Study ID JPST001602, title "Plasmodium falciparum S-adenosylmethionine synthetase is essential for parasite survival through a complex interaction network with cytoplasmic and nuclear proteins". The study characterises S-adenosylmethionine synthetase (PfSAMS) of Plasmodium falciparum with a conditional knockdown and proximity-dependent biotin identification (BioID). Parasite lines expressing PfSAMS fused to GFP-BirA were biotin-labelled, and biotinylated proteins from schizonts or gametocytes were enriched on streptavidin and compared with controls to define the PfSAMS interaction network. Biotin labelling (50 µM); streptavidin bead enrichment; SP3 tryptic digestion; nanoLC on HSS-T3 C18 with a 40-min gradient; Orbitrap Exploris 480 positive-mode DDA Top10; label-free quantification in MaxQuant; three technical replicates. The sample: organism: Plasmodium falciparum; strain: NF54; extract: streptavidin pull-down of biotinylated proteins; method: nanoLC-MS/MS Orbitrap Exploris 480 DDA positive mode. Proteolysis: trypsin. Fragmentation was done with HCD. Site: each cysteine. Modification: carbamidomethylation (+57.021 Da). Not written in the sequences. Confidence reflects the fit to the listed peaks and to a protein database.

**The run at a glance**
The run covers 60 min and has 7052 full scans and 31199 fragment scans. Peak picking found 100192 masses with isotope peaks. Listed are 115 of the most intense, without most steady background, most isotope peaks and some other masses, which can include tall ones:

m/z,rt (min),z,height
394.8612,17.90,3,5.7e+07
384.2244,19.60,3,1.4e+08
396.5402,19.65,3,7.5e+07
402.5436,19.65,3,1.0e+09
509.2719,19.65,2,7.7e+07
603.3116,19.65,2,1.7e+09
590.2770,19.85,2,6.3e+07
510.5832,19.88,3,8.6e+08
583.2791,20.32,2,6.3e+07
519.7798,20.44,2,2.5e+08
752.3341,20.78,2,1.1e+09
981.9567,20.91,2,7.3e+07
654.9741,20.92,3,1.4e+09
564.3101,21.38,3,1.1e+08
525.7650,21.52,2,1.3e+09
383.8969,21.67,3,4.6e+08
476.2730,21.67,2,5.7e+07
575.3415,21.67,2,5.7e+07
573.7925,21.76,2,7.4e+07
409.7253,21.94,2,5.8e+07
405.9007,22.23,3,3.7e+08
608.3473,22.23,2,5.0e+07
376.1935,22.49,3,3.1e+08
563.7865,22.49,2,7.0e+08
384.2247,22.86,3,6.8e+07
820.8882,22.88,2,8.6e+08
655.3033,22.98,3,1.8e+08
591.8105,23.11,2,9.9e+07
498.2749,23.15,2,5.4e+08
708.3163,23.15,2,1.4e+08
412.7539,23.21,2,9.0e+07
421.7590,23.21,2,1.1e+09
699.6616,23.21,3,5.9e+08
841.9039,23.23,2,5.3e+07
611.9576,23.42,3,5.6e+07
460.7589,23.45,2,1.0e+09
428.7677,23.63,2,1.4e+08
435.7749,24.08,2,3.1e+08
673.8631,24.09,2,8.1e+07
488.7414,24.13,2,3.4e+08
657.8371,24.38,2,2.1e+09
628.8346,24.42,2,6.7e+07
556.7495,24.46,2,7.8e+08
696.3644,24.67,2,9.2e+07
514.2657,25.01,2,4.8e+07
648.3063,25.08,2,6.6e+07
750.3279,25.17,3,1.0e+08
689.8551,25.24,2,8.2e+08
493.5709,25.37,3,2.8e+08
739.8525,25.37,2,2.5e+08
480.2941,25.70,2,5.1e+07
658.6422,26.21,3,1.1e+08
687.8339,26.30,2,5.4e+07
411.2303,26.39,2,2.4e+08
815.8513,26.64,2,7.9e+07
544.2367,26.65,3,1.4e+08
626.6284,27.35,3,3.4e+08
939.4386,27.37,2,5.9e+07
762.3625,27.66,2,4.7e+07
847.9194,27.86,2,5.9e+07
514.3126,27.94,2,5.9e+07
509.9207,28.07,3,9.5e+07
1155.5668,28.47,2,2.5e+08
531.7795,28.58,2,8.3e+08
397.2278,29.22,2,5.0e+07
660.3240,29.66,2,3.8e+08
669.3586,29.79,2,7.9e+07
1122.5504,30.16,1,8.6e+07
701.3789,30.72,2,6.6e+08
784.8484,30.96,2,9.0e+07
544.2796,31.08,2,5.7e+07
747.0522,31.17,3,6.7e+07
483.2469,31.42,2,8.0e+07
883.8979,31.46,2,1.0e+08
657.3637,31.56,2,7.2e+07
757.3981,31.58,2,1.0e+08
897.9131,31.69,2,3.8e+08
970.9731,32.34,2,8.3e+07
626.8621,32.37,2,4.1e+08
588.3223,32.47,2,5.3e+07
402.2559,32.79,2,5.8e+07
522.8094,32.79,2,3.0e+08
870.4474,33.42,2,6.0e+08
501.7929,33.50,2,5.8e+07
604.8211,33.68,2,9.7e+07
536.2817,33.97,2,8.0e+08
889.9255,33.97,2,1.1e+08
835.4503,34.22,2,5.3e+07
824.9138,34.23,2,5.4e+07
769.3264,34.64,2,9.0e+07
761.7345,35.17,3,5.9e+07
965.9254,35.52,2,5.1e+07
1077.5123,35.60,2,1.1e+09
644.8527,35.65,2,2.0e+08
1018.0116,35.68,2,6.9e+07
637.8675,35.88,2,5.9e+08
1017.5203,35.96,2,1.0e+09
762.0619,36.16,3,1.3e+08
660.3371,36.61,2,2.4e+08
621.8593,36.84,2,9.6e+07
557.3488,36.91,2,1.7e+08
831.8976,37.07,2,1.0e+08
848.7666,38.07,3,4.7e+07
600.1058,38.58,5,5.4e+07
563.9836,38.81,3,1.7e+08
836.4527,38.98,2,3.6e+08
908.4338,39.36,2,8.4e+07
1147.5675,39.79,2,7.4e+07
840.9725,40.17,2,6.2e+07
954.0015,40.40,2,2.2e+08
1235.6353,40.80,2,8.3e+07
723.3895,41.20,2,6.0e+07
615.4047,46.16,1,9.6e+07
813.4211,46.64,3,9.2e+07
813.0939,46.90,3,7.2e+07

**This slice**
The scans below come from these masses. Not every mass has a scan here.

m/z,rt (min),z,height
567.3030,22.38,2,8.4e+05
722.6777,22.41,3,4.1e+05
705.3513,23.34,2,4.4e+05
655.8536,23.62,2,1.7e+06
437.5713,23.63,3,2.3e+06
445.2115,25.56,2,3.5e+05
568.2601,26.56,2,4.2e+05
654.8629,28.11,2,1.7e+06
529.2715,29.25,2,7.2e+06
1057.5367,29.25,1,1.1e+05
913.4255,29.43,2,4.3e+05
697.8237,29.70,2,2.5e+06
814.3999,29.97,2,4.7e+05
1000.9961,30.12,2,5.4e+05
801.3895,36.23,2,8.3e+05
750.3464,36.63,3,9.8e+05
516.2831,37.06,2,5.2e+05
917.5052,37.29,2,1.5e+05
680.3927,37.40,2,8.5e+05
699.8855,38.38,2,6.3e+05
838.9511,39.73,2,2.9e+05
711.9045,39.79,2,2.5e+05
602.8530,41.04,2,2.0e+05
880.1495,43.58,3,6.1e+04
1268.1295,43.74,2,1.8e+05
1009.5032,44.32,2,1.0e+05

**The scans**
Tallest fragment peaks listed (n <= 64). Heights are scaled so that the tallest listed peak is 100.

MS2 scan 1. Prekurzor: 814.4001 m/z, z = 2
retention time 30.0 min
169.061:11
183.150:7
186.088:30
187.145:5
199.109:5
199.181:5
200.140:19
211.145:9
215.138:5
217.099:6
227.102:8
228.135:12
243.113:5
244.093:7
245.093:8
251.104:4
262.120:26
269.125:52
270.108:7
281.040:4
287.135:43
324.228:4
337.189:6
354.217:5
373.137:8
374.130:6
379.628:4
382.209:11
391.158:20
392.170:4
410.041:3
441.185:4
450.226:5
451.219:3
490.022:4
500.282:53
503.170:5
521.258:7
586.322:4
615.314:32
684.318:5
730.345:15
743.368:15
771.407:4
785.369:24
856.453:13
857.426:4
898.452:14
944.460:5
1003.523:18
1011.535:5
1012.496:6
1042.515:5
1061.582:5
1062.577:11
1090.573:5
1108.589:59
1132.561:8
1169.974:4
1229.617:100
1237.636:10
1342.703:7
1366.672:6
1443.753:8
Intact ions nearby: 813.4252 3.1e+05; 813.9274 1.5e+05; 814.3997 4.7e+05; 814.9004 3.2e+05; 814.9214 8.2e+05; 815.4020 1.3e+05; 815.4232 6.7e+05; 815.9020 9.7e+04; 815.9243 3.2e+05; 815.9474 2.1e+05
Peak assignments: b2-NH3 (245.093), b2 (262.120), internal-PLI (324.228), internal-NEE (373.137), b3-NH3 (374.130), b3 (391.158), y4 (450.226), b4-NH3 (503.170), y5 (521.258), y6 (684.318), b6 (730.345), y7 (785.369), y8 (898.452), b8 (944.460), y9 (1011.535), y10-H2O (1090.573), y10 (1108.589), y11 (1237.636), y12 (1366.672)
Interpretation: FNEEPLITYASESK (0.99)
Probable co-eluting peptide: GQTLPEFIQDPNAAK (2+, m/z 814.92): b2 (186.088), b3 (287.135), y5 (500.282), y6 (615.314), y7 (743.368), y8 (856.453), y9 (1003.523), y10 (1132.561), y11 (1229.617), y12 (1342.703), y13 (1443.753)

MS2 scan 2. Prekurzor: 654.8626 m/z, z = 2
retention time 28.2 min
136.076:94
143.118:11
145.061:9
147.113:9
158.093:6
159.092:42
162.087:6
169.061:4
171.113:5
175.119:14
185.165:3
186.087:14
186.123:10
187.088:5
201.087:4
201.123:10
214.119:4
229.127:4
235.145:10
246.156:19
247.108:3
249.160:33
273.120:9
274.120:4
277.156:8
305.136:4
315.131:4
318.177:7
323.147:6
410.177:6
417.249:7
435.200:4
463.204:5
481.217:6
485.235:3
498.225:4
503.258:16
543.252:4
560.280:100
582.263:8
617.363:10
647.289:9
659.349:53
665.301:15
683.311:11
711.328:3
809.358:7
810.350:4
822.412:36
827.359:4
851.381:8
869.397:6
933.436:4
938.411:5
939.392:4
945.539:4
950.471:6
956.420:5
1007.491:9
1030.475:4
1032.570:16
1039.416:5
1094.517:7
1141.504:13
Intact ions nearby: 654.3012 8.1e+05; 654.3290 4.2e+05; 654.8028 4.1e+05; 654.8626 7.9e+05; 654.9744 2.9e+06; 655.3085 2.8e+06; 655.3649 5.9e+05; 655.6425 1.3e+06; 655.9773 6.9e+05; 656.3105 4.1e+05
Peak assignments: immonium Y (136.076), y1 (147.113), a2 (249.160), b2 (277.156), y3 (318.177), y4 (417.249), y6 (617.363), y9 (945.539), y10 (1032.570)
Interpretation: YLSTNISIVGNK (0.99)
Probable co-eluting peptide: NAHSATTWSGQYVGGAEAR (3+, m/z 654.98): y1 (175.119), b2 (186.087), y2 (246.156), b3 (323.147), b4 (410.177), b5 (481.217), y5 (503.258), y6 (560.280), b6 (582.263), y7 (659.349), b7 (683.311), y8 (822.412), b8 (869.397), y9 (950.471), b9 (956.420), y10 (1007.491), b11 (1141.504)

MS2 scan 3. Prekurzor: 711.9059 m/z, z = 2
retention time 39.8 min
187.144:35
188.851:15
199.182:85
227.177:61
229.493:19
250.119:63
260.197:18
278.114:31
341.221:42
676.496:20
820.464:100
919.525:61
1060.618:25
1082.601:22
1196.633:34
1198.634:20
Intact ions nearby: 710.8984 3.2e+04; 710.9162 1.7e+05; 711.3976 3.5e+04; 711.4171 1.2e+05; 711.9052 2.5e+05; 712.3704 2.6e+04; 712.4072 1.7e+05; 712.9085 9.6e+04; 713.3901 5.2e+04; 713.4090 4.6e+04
Peak assignments: a2 (199.182), b2 (227.177), internal-NY-CO (250.119), y2 (260.197), internal-NY (278.114), b3 (341.221), y7 (820.464), y8 (919.525), y9 (1082.601), y10 (1196.633)
Interpretation: LLNYVGFENLIK (0.90)

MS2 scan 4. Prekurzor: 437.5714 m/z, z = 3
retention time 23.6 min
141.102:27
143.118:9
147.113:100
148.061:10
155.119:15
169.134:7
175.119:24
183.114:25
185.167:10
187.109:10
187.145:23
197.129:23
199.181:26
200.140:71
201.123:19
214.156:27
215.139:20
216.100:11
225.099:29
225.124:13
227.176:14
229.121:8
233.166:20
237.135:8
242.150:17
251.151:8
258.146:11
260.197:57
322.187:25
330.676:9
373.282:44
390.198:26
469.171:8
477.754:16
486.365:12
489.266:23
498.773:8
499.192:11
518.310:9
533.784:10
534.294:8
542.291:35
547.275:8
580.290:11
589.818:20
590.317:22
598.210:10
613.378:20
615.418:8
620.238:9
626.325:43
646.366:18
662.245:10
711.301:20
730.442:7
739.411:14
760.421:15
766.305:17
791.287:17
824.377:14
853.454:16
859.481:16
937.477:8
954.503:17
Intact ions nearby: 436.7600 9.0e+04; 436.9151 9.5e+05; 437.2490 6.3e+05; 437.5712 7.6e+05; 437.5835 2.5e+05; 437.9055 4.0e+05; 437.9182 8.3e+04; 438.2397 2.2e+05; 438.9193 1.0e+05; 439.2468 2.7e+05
Peak assignments: y1 (147.113), y3 2+ (187.145), a2 (200.140), y2 (260.197), y3 (373.282), internal-SHED (469.171), y4 (486.365), y8 2+ (498.773), y9 2+ (542.291), y10-H2O 2+ (589.818), y10-NH3 2+ (590.317), y6 (730.442), y7 (859.481)
Interpretation: NISHEDEIILK (0.99)
Probable co-eluting peptide: IQLTNIHVNEK (3+, m/z 436.91): b2 (242.150), y3 (390.198), y4 (489.266), y5 (626.325), y6 (739.411), y7 (853.454), y8 (954.503)

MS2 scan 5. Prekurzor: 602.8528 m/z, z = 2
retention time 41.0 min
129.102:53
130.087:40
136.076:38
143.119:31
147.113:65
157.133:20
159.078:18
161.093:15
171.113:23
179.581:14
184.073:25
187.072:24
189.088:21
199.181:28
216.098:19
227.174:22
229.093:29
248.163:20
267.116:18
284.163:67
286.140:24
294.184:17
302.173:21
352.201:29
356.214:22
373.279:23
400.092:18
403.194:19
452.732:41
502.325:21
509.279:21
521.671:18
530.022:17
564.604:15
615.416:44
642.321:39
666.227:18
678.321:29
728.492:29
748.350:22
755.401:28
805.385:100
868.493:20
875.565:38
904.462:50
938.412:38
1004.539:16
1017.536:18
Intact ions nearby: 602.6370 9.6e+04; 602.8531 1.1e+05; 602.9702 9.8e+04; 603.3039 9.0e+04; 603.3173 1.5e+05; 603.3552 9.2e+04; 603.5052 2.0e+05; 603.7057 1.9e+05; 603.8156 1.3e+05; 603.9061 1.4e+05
Peak assignments: y1-H2O (129.102), y1-NH3 (130.087), y1 (147.113), b2 (229.093), y3 (373.279), y4 (502.325), y5 (615.416), y6 (728.492), y7 (875.565)
Interpretation: NNTFLIELLK (0.99)

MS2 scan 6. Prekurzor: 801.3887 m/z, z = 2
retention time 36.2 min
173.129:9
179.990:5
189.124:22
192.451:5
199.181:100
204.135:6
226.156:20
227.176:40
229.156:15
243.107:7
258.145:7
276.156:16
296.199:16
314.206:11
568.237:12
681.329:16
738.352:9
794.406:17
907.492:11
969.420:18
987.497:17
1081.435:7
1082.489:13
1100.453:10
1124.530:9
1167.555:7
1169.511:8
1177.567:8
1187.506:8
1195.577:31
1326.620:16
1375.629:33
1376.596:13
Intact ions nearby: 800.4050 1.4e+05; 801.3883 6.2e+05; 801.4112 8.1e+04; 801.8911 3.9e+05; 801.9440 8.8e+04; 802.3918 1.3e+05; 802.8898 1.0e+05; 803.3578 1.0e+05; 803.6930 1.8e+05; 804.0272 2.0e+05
Peak assignments: y2 (189.124), a2 (199.181), b2 (227.176), y3-H2O (258.145), y3 (276.156), b3-H2O (296.199), b3 (314.206), b7 (794.406), b8 (907.492), b11-H2O (1177.567), b11 (1195.577), b12 (1326.620)
Interpretation: LLSIDDHIGCAMSGL (0.99)

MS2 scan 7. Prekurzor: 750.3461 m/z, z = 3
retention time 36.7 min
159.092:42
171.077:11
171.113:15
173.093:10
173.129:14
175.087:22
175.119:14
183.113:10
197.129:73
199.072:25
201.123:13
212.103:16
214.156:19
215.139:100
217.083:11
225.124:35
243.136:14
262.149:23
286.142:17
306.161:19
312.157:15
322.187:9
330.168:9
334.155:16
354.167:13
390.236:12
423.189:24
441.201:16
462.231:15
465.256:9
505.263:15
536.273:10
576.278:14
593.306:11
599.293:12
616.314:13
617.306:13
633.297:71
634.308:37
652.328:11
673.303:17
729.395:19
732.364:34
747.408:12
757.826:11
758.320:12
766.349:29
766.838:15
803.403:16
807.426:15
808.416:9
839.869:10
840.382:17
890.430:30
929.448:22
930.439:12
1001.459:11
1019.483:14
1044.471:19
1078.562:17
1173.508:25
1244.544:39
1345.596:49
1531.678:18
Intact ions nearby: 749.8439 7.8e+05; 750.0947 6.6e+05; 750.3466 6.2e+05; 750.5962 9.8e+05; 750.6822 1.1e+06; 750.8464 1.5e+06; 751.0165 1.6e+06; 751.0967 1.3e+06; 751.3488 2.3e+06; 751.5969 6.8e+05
Peak assignments: nothing assigned
Interpretation: unidentified
Seems to contain ions of: EIESLFWTAEDYNFDKDK (3+, m/z 750.68): b2 (243.136), y3 (390.236), y4 (505.263), y5 (652.328), y9 (1173.508), y10 (1244.544), y11 (1345.596), y12 (1531.678)

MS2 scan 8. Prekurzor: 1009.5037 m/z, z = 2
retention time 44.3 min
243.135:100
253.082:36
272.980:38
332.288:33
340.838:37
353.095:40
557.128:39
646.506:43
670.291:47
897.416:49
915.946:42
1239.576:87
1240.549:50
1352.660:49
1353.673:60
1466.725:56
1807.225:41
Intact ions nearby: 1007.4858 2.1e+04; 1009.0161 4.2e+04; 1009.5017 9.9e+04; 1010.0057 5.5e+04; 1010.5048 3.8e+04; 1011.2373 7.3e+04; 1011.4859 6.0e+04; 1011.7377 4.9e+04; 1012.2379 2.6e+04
Peak assignments: b2 (243.135), y5 (670.291), y7 (897.416), y10 (1239.576), y11 (1352.660), y11 iso1 (1353.673)
Interpretation: ELYFLINDINLNMYDK (0.90)

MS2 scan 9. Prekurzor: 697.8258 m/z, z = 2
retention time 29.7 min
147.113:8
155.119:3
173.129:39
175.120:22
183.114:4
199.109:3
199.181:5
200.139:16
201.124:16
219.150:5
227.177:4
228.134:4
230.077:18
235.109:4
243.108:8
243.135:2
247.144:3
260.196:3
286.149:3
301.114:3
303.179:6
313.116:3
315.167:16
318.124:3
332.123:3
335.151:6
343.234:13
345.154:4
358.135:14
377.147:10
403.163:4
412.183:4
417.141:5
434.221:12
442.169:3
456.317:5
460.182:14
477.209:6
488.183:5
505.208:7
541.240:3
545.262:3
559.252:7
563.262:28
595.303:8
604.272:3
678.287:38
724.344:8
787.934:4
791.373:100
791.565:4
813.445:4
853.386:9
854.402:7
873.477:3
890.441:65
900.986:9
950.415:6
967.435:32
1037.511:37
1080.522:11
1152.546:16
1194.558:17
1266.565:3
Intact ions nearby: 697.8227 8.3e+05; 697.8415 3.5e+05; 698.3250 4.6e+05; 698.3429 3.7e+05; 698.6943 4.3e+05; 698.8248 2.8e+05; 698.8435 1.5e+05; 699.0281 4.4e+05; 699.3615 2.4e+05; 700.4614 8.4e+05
Peak assignments: y1 (175.120), internal-FV-CO (219.150), internal-ND (230.077), b3 (243.108), internal-FV (247.144), y2-NH3 (286.149), internal-AND (301.114), y2 (303.179), b4 (358.135), internal-NDF (377.147), y3 (434.221), a5 (477.209), b5-NH3 (488.183), b5 (505.208), y4 (563.262), b6 (604.272), y5 (678.287), y6 (791.373), y7 (890.441), y8 (1037.511), y9 (1152.546), y10 (1266.565)
Interpretation: GANDFVLDEMQR (0.99)

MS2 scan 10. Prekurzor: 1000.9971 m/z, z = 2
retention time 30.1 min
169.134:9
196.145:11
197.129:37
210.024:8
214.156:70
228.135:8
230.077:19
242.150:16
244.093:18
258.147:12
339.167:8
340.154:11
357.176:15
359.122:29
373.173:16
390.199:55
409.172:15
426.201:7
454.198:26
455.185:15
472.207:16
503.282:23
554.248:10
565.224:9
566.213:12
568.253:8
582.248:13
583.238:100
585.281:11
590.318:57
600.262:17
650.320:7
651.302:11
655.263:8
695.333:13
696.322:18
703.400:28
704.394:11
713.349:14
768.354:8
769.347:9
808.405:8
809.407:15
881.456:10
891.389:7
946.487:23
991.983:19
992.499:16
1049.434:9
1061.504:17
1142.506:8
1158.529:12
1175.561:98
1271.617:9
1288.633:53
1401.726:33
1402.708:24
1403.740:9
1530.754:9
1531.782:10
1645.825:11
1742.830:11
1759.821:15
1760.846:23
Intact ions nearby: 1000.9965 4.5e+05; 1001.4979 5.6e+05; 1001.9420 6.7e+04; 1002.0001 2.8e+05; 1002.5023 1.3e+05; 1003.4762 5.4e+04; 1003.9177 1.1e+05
Peak assignments: a2 (214.156), internal-IN (228.135), internal-DN (230.077), b2 (242.150), internal-NE (244.093), y2-H2O (258.147), b3-H2O (339.167), b3-NH3 (340.154), b3 (357.176), internal-DNE (359.122), y3-NH3 (373.173), y3 (390.199), b4-NH3 (454.198), internal-IDNE (472.207), y4 (503.282), b5-H2O (582.248), b5-NH3 (583.238), y5 (590.318), b5 (600.262), b6-H2O (695.333), b6-NH3 (696.322), y6 (703.400), b6 (713.349), b7-NH3 (809.407), y8 (946.487), prec-H2O 2+ (991.983), y9 (1061.504), y10-NH3 (1158.529), y10 (1175.561), y11-NH3 (1271.617), y11 (1288.633), y12 (1401.726), y13 (1530.754), y15-NH3 (1742.830), y15 (1759.821)
Interpretation: QIDNELINDNELSINEK (0.99)

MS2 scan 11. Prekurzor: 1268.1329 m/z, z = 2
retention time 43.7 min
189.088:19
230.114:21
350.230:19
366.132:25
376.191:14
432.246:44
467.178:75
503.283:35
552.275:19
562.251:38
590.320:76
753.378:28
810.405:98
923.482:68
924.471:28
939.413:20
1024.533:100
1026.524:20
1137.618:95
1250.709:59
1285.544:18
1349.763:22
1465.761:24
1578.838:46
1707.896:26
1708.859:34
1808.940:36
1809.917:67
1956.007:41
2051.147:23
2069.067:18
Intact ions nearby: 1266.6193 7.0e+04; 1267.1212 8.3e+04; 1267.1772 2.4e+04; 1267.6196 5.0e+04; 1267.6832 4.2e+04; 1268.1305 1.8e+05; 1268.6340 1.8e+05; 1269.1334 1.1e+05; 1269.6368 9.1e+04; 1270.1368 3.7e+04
Peak assignments: b2 (189.088), internal-SYD (366.132), y4 (432.246), b4 (467.178), y5 (503.283), b5-H2O (562.251), y6 (590.320), y7 (753.378), y8 (810.405), y9 (923.482), b8-H2O (939.413), y10 (1024.533), y19-NH3 2+ (1026.524), y11 (1137.618), y12 (1250.709), b11 (1285.544), y13 (1349.763), y15 (1578.838), y16 (1707.896), b15-NH3 (1708.859), y17 (1808.940), y18 (1956.007), y19 (2069.067)
Interpretation: TSYDLFTENDVILTLGYSAGVEK (0.99)

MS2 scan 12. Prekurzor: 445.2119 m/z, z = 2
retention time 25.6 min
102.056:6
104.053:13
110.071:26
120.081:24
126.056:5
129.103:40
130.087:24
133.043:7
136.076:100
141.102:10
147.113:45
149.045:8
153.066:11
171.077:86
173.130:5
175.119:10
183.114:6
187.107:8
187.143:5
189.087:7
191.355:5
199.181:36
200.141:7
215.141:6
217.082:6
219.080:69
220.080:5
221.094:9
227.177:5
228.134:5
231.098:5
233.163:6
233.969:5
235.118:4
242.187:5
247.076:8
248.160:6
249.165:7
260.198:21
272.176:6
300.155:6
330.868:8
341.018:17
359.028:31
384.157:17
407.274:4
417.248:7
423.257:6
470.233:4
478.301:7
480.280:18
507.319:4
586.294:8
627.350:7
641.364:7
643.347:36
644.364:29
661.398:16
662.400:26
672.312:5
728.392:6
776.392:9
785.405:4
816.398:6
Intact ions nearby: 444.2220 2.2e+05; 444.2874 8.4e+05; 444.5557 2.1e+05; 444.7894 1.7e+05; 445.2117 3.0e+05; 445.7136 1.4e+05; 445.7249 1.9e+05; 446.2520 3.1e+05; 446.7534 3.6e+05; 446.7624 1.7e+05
Peak assignments: immonium M (104.053), y1-H2O (129.103), y1-NH3 (130.087), immonium Y (136.076), y1 (147.113), a2 (219.080), y2-H2O (242.187), b2 (247.076), y2 (260.198), internal-YGY (384.157), y3 (423.257), y4 (480.280), y5 (643.347)
Interpretation: DMYGYLK (0.99)

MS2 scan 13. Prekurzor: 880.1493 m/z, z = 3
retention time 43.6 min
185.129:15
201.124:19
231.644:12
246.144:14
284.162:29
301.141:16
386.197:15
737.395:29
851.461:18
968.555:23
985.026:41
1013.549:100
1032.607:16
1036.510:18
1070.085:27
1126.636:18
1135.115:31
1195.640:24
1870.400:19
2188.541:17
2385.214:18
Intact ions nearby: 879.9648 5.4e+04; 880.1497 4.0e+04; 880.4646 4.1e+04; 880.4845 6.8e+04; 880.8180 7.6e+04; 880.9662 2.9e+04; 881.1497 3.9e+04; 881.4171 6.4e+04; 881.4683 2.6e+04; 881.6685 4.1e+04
Peak assignments: b2 (185.129), internal-LS (201.124), y12 2+ (737.395), y14 2+ (851.461), y8 (968.555), y17 2+ (985.026), y18 2+ (1013.549), b11-H2O (1032.607), y19 2+ (1070.085)
Interpretation: ALSVELGPGILDNIYDGIQRPLER (0.90)

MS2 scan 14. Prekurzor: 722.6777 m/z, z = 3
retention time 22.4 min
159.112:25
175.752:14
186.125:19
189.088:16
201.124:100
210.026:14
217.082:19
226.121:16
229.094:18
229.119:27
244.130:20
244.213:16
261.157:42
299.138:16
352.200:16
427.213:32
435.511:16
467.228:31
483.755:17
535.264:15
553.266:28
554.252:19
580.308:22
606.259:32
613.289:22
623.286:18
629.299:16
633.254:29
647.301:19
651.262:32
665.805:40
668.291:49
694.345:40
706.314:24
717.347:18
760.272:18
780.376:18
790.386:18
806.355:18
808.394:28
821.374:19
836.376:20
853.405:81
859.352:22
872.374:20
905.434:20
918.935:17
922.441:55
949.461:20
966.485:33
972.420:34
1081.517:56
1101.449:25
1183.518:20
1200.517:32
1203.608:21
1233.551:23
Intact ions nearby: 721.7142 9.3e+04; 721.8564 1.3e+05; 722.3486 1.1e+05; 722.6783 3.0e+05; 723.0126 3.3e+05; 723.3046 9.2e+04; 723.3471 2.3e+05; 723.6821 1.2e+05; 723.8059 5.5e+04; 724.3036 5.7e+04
Peak assignments: internal-GK (186.125), a2 (201.124), internal-NN (229.094), b2 (229.119), y2-NH3 (244.130), y2 (261.157), internal-ITH (352.200), y7 2+ (427.213), b4 (467.228), y8 2+ (483.755), y4 (553.266), b5 (580.308), y5-NH3 (651.262), y5 (668.291), b6 (694.345), b7-H2O (790.386), b7 (808.394), y7-NH3 (836.376), y7 (853.405), y15 2+ (918.935), b8 (922.441), y8-NH3 (949.461), y8 (966.485), y9 (1081.517), b10-NH3 (1183.518), b10 (1200.517)
Interpretation: DITHINNNYDIGKDEYNK (0.99)

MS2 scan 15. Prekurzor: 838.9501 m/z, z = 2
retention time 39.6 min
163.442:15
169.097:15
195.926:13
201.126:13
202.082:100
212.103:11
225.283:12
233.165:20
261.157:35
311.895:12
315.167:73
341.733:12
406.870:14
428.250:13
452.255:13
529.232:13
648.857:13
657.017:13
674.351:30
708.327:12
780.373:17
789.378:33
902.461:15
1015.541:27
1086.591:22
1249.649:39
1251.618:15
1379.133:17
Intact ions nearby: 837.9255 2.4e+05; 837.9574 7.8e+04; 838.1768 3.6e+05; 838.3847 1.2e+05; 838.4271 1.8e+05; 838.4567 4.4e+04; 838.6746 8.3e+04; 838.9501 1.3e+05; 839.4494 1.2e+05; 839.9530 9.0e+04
Peak assignments: nothing assigned
Interpretation: no reliable match

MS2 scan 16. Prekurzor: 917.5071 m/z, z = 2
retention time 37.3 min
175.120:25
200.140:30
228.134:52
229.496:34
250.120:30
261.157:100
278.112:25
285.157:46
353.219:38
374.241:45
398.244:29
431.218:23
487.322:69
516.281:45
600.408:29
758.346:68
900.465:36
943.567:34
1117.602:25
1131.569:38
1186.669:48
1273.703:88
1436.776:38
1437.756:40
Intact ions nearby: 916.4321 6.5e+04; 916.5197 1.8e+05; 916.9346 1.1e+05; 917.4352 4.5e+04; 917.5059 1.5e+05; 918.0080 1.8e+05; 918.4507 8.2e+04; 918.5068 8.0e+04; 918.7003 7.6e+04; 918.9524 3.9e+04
Peak assignments: internal-LN-CO (200.140), internal-LN (228.134), internal-NY-CO (250.120), y2 (261.157), internal-NY (278.112), internal-GLN (285.157), y3 (374.241), b4 (398.244), y4 (487.322), y5 (600.408), y8 (943.567), y10 (1186.669), y11 (1273.703), y12 (1436.776)
Interpretation: LGLNYSNETEILLLNK (0.95)

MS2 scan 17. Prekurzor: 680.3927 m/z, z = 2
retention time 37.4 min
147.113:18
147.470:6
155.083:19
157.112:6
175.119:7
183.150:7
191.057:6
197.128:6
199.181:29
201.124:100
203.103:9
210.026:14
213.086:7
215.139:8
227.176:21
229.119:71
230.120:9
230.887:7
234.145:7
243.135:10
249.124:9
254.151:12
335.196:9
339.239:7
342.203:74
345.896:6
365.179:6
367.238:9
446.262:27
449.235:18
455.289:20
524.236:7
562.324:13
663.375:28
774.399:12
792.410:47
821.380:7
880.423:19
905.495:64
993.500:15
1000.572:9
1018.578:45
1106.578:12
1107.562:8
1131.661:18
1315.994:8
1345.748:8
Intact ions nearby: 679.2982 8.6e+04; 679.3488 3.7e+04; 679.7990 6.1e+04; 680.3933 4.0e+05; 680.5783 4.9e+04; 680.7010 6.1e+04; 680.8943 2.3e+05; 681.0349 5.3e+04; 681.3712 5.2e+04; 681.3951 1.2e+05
Peak assignments: y1 (147.113), internal-TL-H2O (197.128), internal-II-CO (199.181), a2 (201.124), internal-TL (215.139), internal-II (227.176), b2 (229.119), y2 (234.145), internal-LE (243.135), y3 (335.196), b3 (342.203), y4 (449.235), b4 (455.289), y5 (562.324), y6 (663.375), y7-H2O (774.399), y7 (792.410), y8 (905.495), y9-H2O (1000.572), y9 (1018.578), y10 (1131.661)
Interpretation: DIILLETLNTSK (0.99)

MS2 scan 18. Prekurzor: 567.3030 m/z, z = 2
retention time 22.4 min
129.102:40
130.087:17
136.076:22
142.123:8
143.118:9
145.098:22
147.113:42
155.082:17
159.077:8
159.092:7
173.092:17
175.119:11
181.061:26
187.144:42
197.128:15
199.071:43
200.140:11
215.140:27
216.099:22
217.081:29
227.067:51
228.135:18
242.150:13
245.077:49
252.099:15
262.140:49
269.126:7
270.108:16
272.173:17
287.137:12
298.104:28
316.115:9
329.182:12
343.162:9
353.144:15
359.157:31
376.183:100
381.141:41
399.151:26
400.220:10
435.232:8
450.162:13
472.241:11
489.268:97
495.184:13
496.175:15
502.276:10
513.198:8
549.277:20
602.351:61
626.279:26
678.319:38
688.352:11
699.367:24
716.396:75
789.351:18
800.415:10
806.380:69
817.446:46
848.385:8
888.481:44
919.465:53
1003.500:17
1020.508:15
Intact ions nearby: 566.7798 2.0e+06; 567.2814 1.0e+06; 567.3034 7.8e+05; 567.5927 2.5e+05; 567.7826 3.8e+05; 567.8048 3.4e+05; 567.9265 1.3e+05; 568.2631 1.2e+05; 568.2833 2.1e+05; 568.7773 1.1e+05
Peak assignments: immonium Y (136.076), y1 (175.119), a2 (187.144), b2-H2O (197.128), b2 (215.140), y2 (272.173), y3 (435.232), internal-TIQE (472.241), y4 (549.277), y5 (678.319), b6 (699.367), y6-NH3 (789.351), y6 (806.380), y7 (919.465), y8 (1020.508)
Interpretation: LTIQENYPR (0.99)

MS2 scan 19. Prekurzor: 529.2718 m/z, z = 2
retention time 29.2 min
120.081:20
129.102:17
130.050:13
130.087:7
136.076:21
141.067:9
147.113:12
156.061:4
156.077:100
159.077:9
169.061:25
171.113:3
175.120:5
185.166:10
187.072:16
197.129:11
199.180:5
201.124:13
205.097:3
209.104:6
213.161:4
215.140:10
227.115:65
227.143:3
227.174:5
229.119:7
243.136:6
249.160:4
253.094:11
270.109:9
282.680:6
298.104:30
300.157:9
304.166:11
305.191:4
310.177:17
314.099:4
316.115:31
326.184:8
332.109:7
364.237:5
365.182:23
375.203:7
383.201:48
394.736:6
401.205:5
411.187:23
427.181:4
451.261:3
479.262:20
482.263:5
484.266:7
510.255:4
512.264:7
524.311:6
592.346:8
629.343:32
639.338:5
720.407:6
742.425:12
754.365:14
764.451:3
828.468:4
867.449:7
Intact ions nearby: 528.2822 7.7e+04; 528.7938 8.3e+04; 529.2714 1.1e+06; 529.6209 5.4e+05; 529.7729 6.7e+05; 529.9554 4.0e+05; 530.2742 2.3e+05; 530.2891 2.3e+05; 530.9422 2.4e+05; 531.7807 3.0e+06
Peak assignments: immonium F (120.081), y1 (156.077), a2 (159.077), b2-H2O (169.061), internal-VA (171.113), internal-LV-CO (185.166), b2 (187.072), internal-FG (205.097), y2-H2O (209.104), internal-LV (213.161), internal-EL-CO (215.140), y2 (227.115), internal-EL (243.136), b3-H2O (298.104), internal-GEL (300.157), internal-VFG (304.166), b3 (316.115), y3 (326.184), internal-FGVA (375.203), y4 (383.201), b4-H2O (411.187), b5-H2O (510.255), y6 (629.343), y7 (742.425)
Interpretation: EGELVFGVAH (0.99)

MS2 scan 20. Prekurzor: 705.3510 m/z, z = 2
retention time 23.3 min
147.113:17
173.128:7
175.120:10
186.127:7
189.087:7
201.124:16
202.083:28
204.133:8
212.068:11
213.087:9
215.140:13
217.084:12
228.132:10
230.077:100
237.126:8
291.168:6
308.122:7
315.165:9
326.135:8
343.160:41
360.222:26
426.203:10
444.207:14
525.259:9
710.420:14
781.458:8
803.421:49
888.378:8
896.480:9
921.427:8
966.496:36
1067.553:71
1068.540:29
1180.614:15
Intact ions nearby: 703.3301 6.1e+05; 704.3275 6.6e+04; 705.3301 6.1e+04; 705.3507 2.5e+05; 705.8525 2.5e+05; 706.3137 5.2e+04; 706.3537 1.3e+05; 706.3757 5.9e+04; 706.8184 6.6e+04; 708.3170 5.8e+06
Peak assignments: y1 (147.113), a2 (202.083), b2-H2O (212.068), internal-IT (215.140), internal-NL (228.132), b2 (230.077), a3 (315.165), b3-NH3 (326.135), b3 (343.160), y3 (360.222), b4-H2O (426.203), b4 (444.207), y9-H2O 2+ (525.259), y7 (803.421), y8 (966.496), y10 (1180.614)
Interpretation: NDITYSENLNVK (0.99)

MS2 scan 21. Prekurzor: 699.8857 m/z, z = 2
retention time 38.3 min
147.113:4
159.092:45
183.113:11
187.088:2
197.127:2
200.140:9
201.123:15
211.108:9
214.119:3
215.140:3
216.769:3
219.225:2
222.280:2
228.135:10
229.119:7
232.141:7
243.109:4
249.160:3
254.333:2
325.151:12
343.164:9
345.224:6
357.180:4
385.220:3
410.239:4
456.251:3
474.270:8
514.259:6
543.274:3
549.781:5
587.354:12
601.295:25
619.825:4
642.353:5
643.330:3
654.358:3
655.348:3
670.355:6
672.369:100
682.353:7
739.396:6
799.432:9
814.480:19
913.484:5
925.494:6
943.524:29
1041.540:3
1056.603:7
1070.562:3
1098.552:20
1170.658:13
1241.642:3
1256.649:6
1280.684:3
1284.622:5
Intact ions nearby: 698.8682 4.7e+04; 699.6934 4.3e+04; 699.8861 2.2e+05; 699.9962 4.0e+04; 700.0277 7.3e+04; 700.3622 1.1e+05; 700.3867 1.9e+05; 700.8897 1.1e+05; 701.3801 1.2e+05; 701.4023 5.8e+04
Peak assignments: a2 (201.123), b2-H2O (211.108), b2 (229.119), y2 (232.141), b3-H2O (325.151), b3 (343.164), y3 (345.224), internal-NIE (357.180), b4 (456.251), y4 (474.270), y5 (587.354), y7 (814.480), b8 (925.494), y8 (943.524), y9 (1056.603), y10 (1170.658)
Interpretation: EVNIENLIEIGR (0.99)

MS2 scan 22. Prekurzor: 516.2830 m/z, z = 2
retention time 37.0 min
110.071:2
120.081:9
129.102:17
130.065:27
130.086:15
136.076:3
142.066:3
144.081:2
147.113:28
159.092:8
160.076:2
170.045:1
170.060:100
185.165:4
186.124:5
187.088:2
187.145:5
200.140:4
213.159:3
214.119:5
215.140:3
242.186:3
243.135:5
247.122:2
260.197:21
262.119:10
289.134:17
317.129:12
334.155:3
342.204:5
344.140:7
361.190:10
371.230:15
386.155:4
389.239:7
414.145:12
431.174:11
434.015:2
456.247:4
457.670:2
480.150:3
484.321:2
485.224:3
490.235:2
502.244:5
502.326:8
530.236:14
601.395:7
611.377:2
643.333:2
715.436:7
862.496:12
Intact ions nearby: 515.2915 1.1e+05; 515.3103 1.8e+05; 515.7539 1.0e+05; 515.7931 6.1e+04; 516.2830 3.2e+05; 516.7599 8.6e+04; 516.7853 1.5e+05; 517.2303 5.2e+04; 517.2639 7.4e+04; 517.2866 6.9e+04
Peak assignments: nothing assigned
Interpretation: unassigned

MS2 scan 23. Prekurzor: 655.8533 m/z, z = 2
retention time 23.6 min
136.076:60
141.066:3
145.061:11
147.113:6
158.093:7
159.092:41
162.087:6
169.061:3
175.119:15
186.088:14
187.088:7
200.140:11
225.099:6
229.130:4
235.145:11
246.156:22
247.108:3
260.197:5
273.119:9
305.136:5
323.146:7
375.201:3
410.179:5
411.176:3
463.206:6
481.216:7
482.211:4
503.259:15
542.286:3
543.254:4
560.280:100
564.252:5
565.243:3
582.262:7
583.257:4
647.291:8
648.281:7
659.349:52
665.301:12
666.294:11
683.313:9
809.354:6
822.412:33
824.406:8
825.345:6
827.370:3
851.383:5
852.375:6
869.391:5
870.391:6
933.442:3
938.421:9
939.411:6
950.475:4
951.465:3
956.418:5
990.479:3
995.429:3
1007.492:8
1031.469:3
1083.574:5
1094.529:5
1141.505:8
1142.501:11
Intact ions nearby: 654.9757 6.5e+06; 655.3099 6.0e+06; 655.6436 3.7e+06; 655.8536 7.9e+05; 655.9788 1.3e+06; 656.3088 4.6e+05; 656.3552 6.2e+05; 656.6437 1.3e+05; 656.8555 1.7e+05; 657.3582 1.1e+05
Same neutral mass as scan 4, in a different charge state and at about the same time. Shared peaks include that scan's y1, y2 and y9 2+.
Peak assignments: y1 (147.113), a2 (200.140), y2 (260.197), y9 2+ (542.286), b5-NH3 (564.252), b7 (825.345), b8 (938.421), y9 (1083.574)
Interpretation: NISHEDEIILK (0.90)
Probable co-eluting peptide: NAHSATTWSGQYVGGAEAR (3+, m/z 654.98): y1 (175.119), b2 (186.088), y2 (246.156), b3 (323.146), y3 (375.201), b4 (410.179), b5 (481.216), y5 (503.259), y6 (560.280), b6 (582.262), y7 (659.349), b7 (683.313), y8 (822.412), b8 (869.391), y9 (950.475), b9 (956.418), y10 (1007.492), y11 (1094.529), b11 (1141.505)

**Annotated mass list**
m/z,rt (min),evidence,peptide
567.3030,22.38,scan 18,LTIQENYPR
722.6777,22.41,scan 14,DITHINNNYDIGKDEYNK
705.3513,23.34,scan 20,NDITYSENLNVK
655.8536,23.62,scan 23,NISHEDEIILK
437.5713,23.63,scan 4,NISHEDEIILK
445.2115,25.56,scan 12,DMYGYLK
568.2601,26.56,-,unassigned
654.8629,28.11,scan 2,YLSTNISIVGNK
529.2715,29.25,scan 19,EGELVFGVAH
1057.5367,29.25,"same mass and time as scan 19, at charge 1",EGELVFGVAH
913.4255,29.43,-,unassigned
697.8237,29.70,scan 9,GANDFVLDEMQR
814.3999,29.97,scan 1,FNEEPLITYASESK
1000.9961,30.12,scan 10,QIDNELINDNELSINEK
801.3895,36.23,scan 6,LLSIDDHIGCAMSGL
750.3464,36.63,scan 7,unassigned
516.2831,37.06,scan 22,unassigned
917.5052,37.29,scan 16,LGLNYSNETEILLLNK
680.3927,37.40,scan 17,DIILLETLNTSK
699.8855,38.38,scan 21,EVNIENLIEIGR
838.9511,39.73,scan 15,unassigned
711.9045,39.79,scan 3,LLNYVGFENLIK
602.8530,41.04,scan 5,NNTFLIELLK
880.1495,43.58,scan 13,ALSVELGPGILDNIYDGIQRPLER
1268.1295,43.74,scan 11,TSYDLFTENDVILTLGYSAGVEK
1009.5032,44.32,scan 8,ELYFLINDINLNMYDK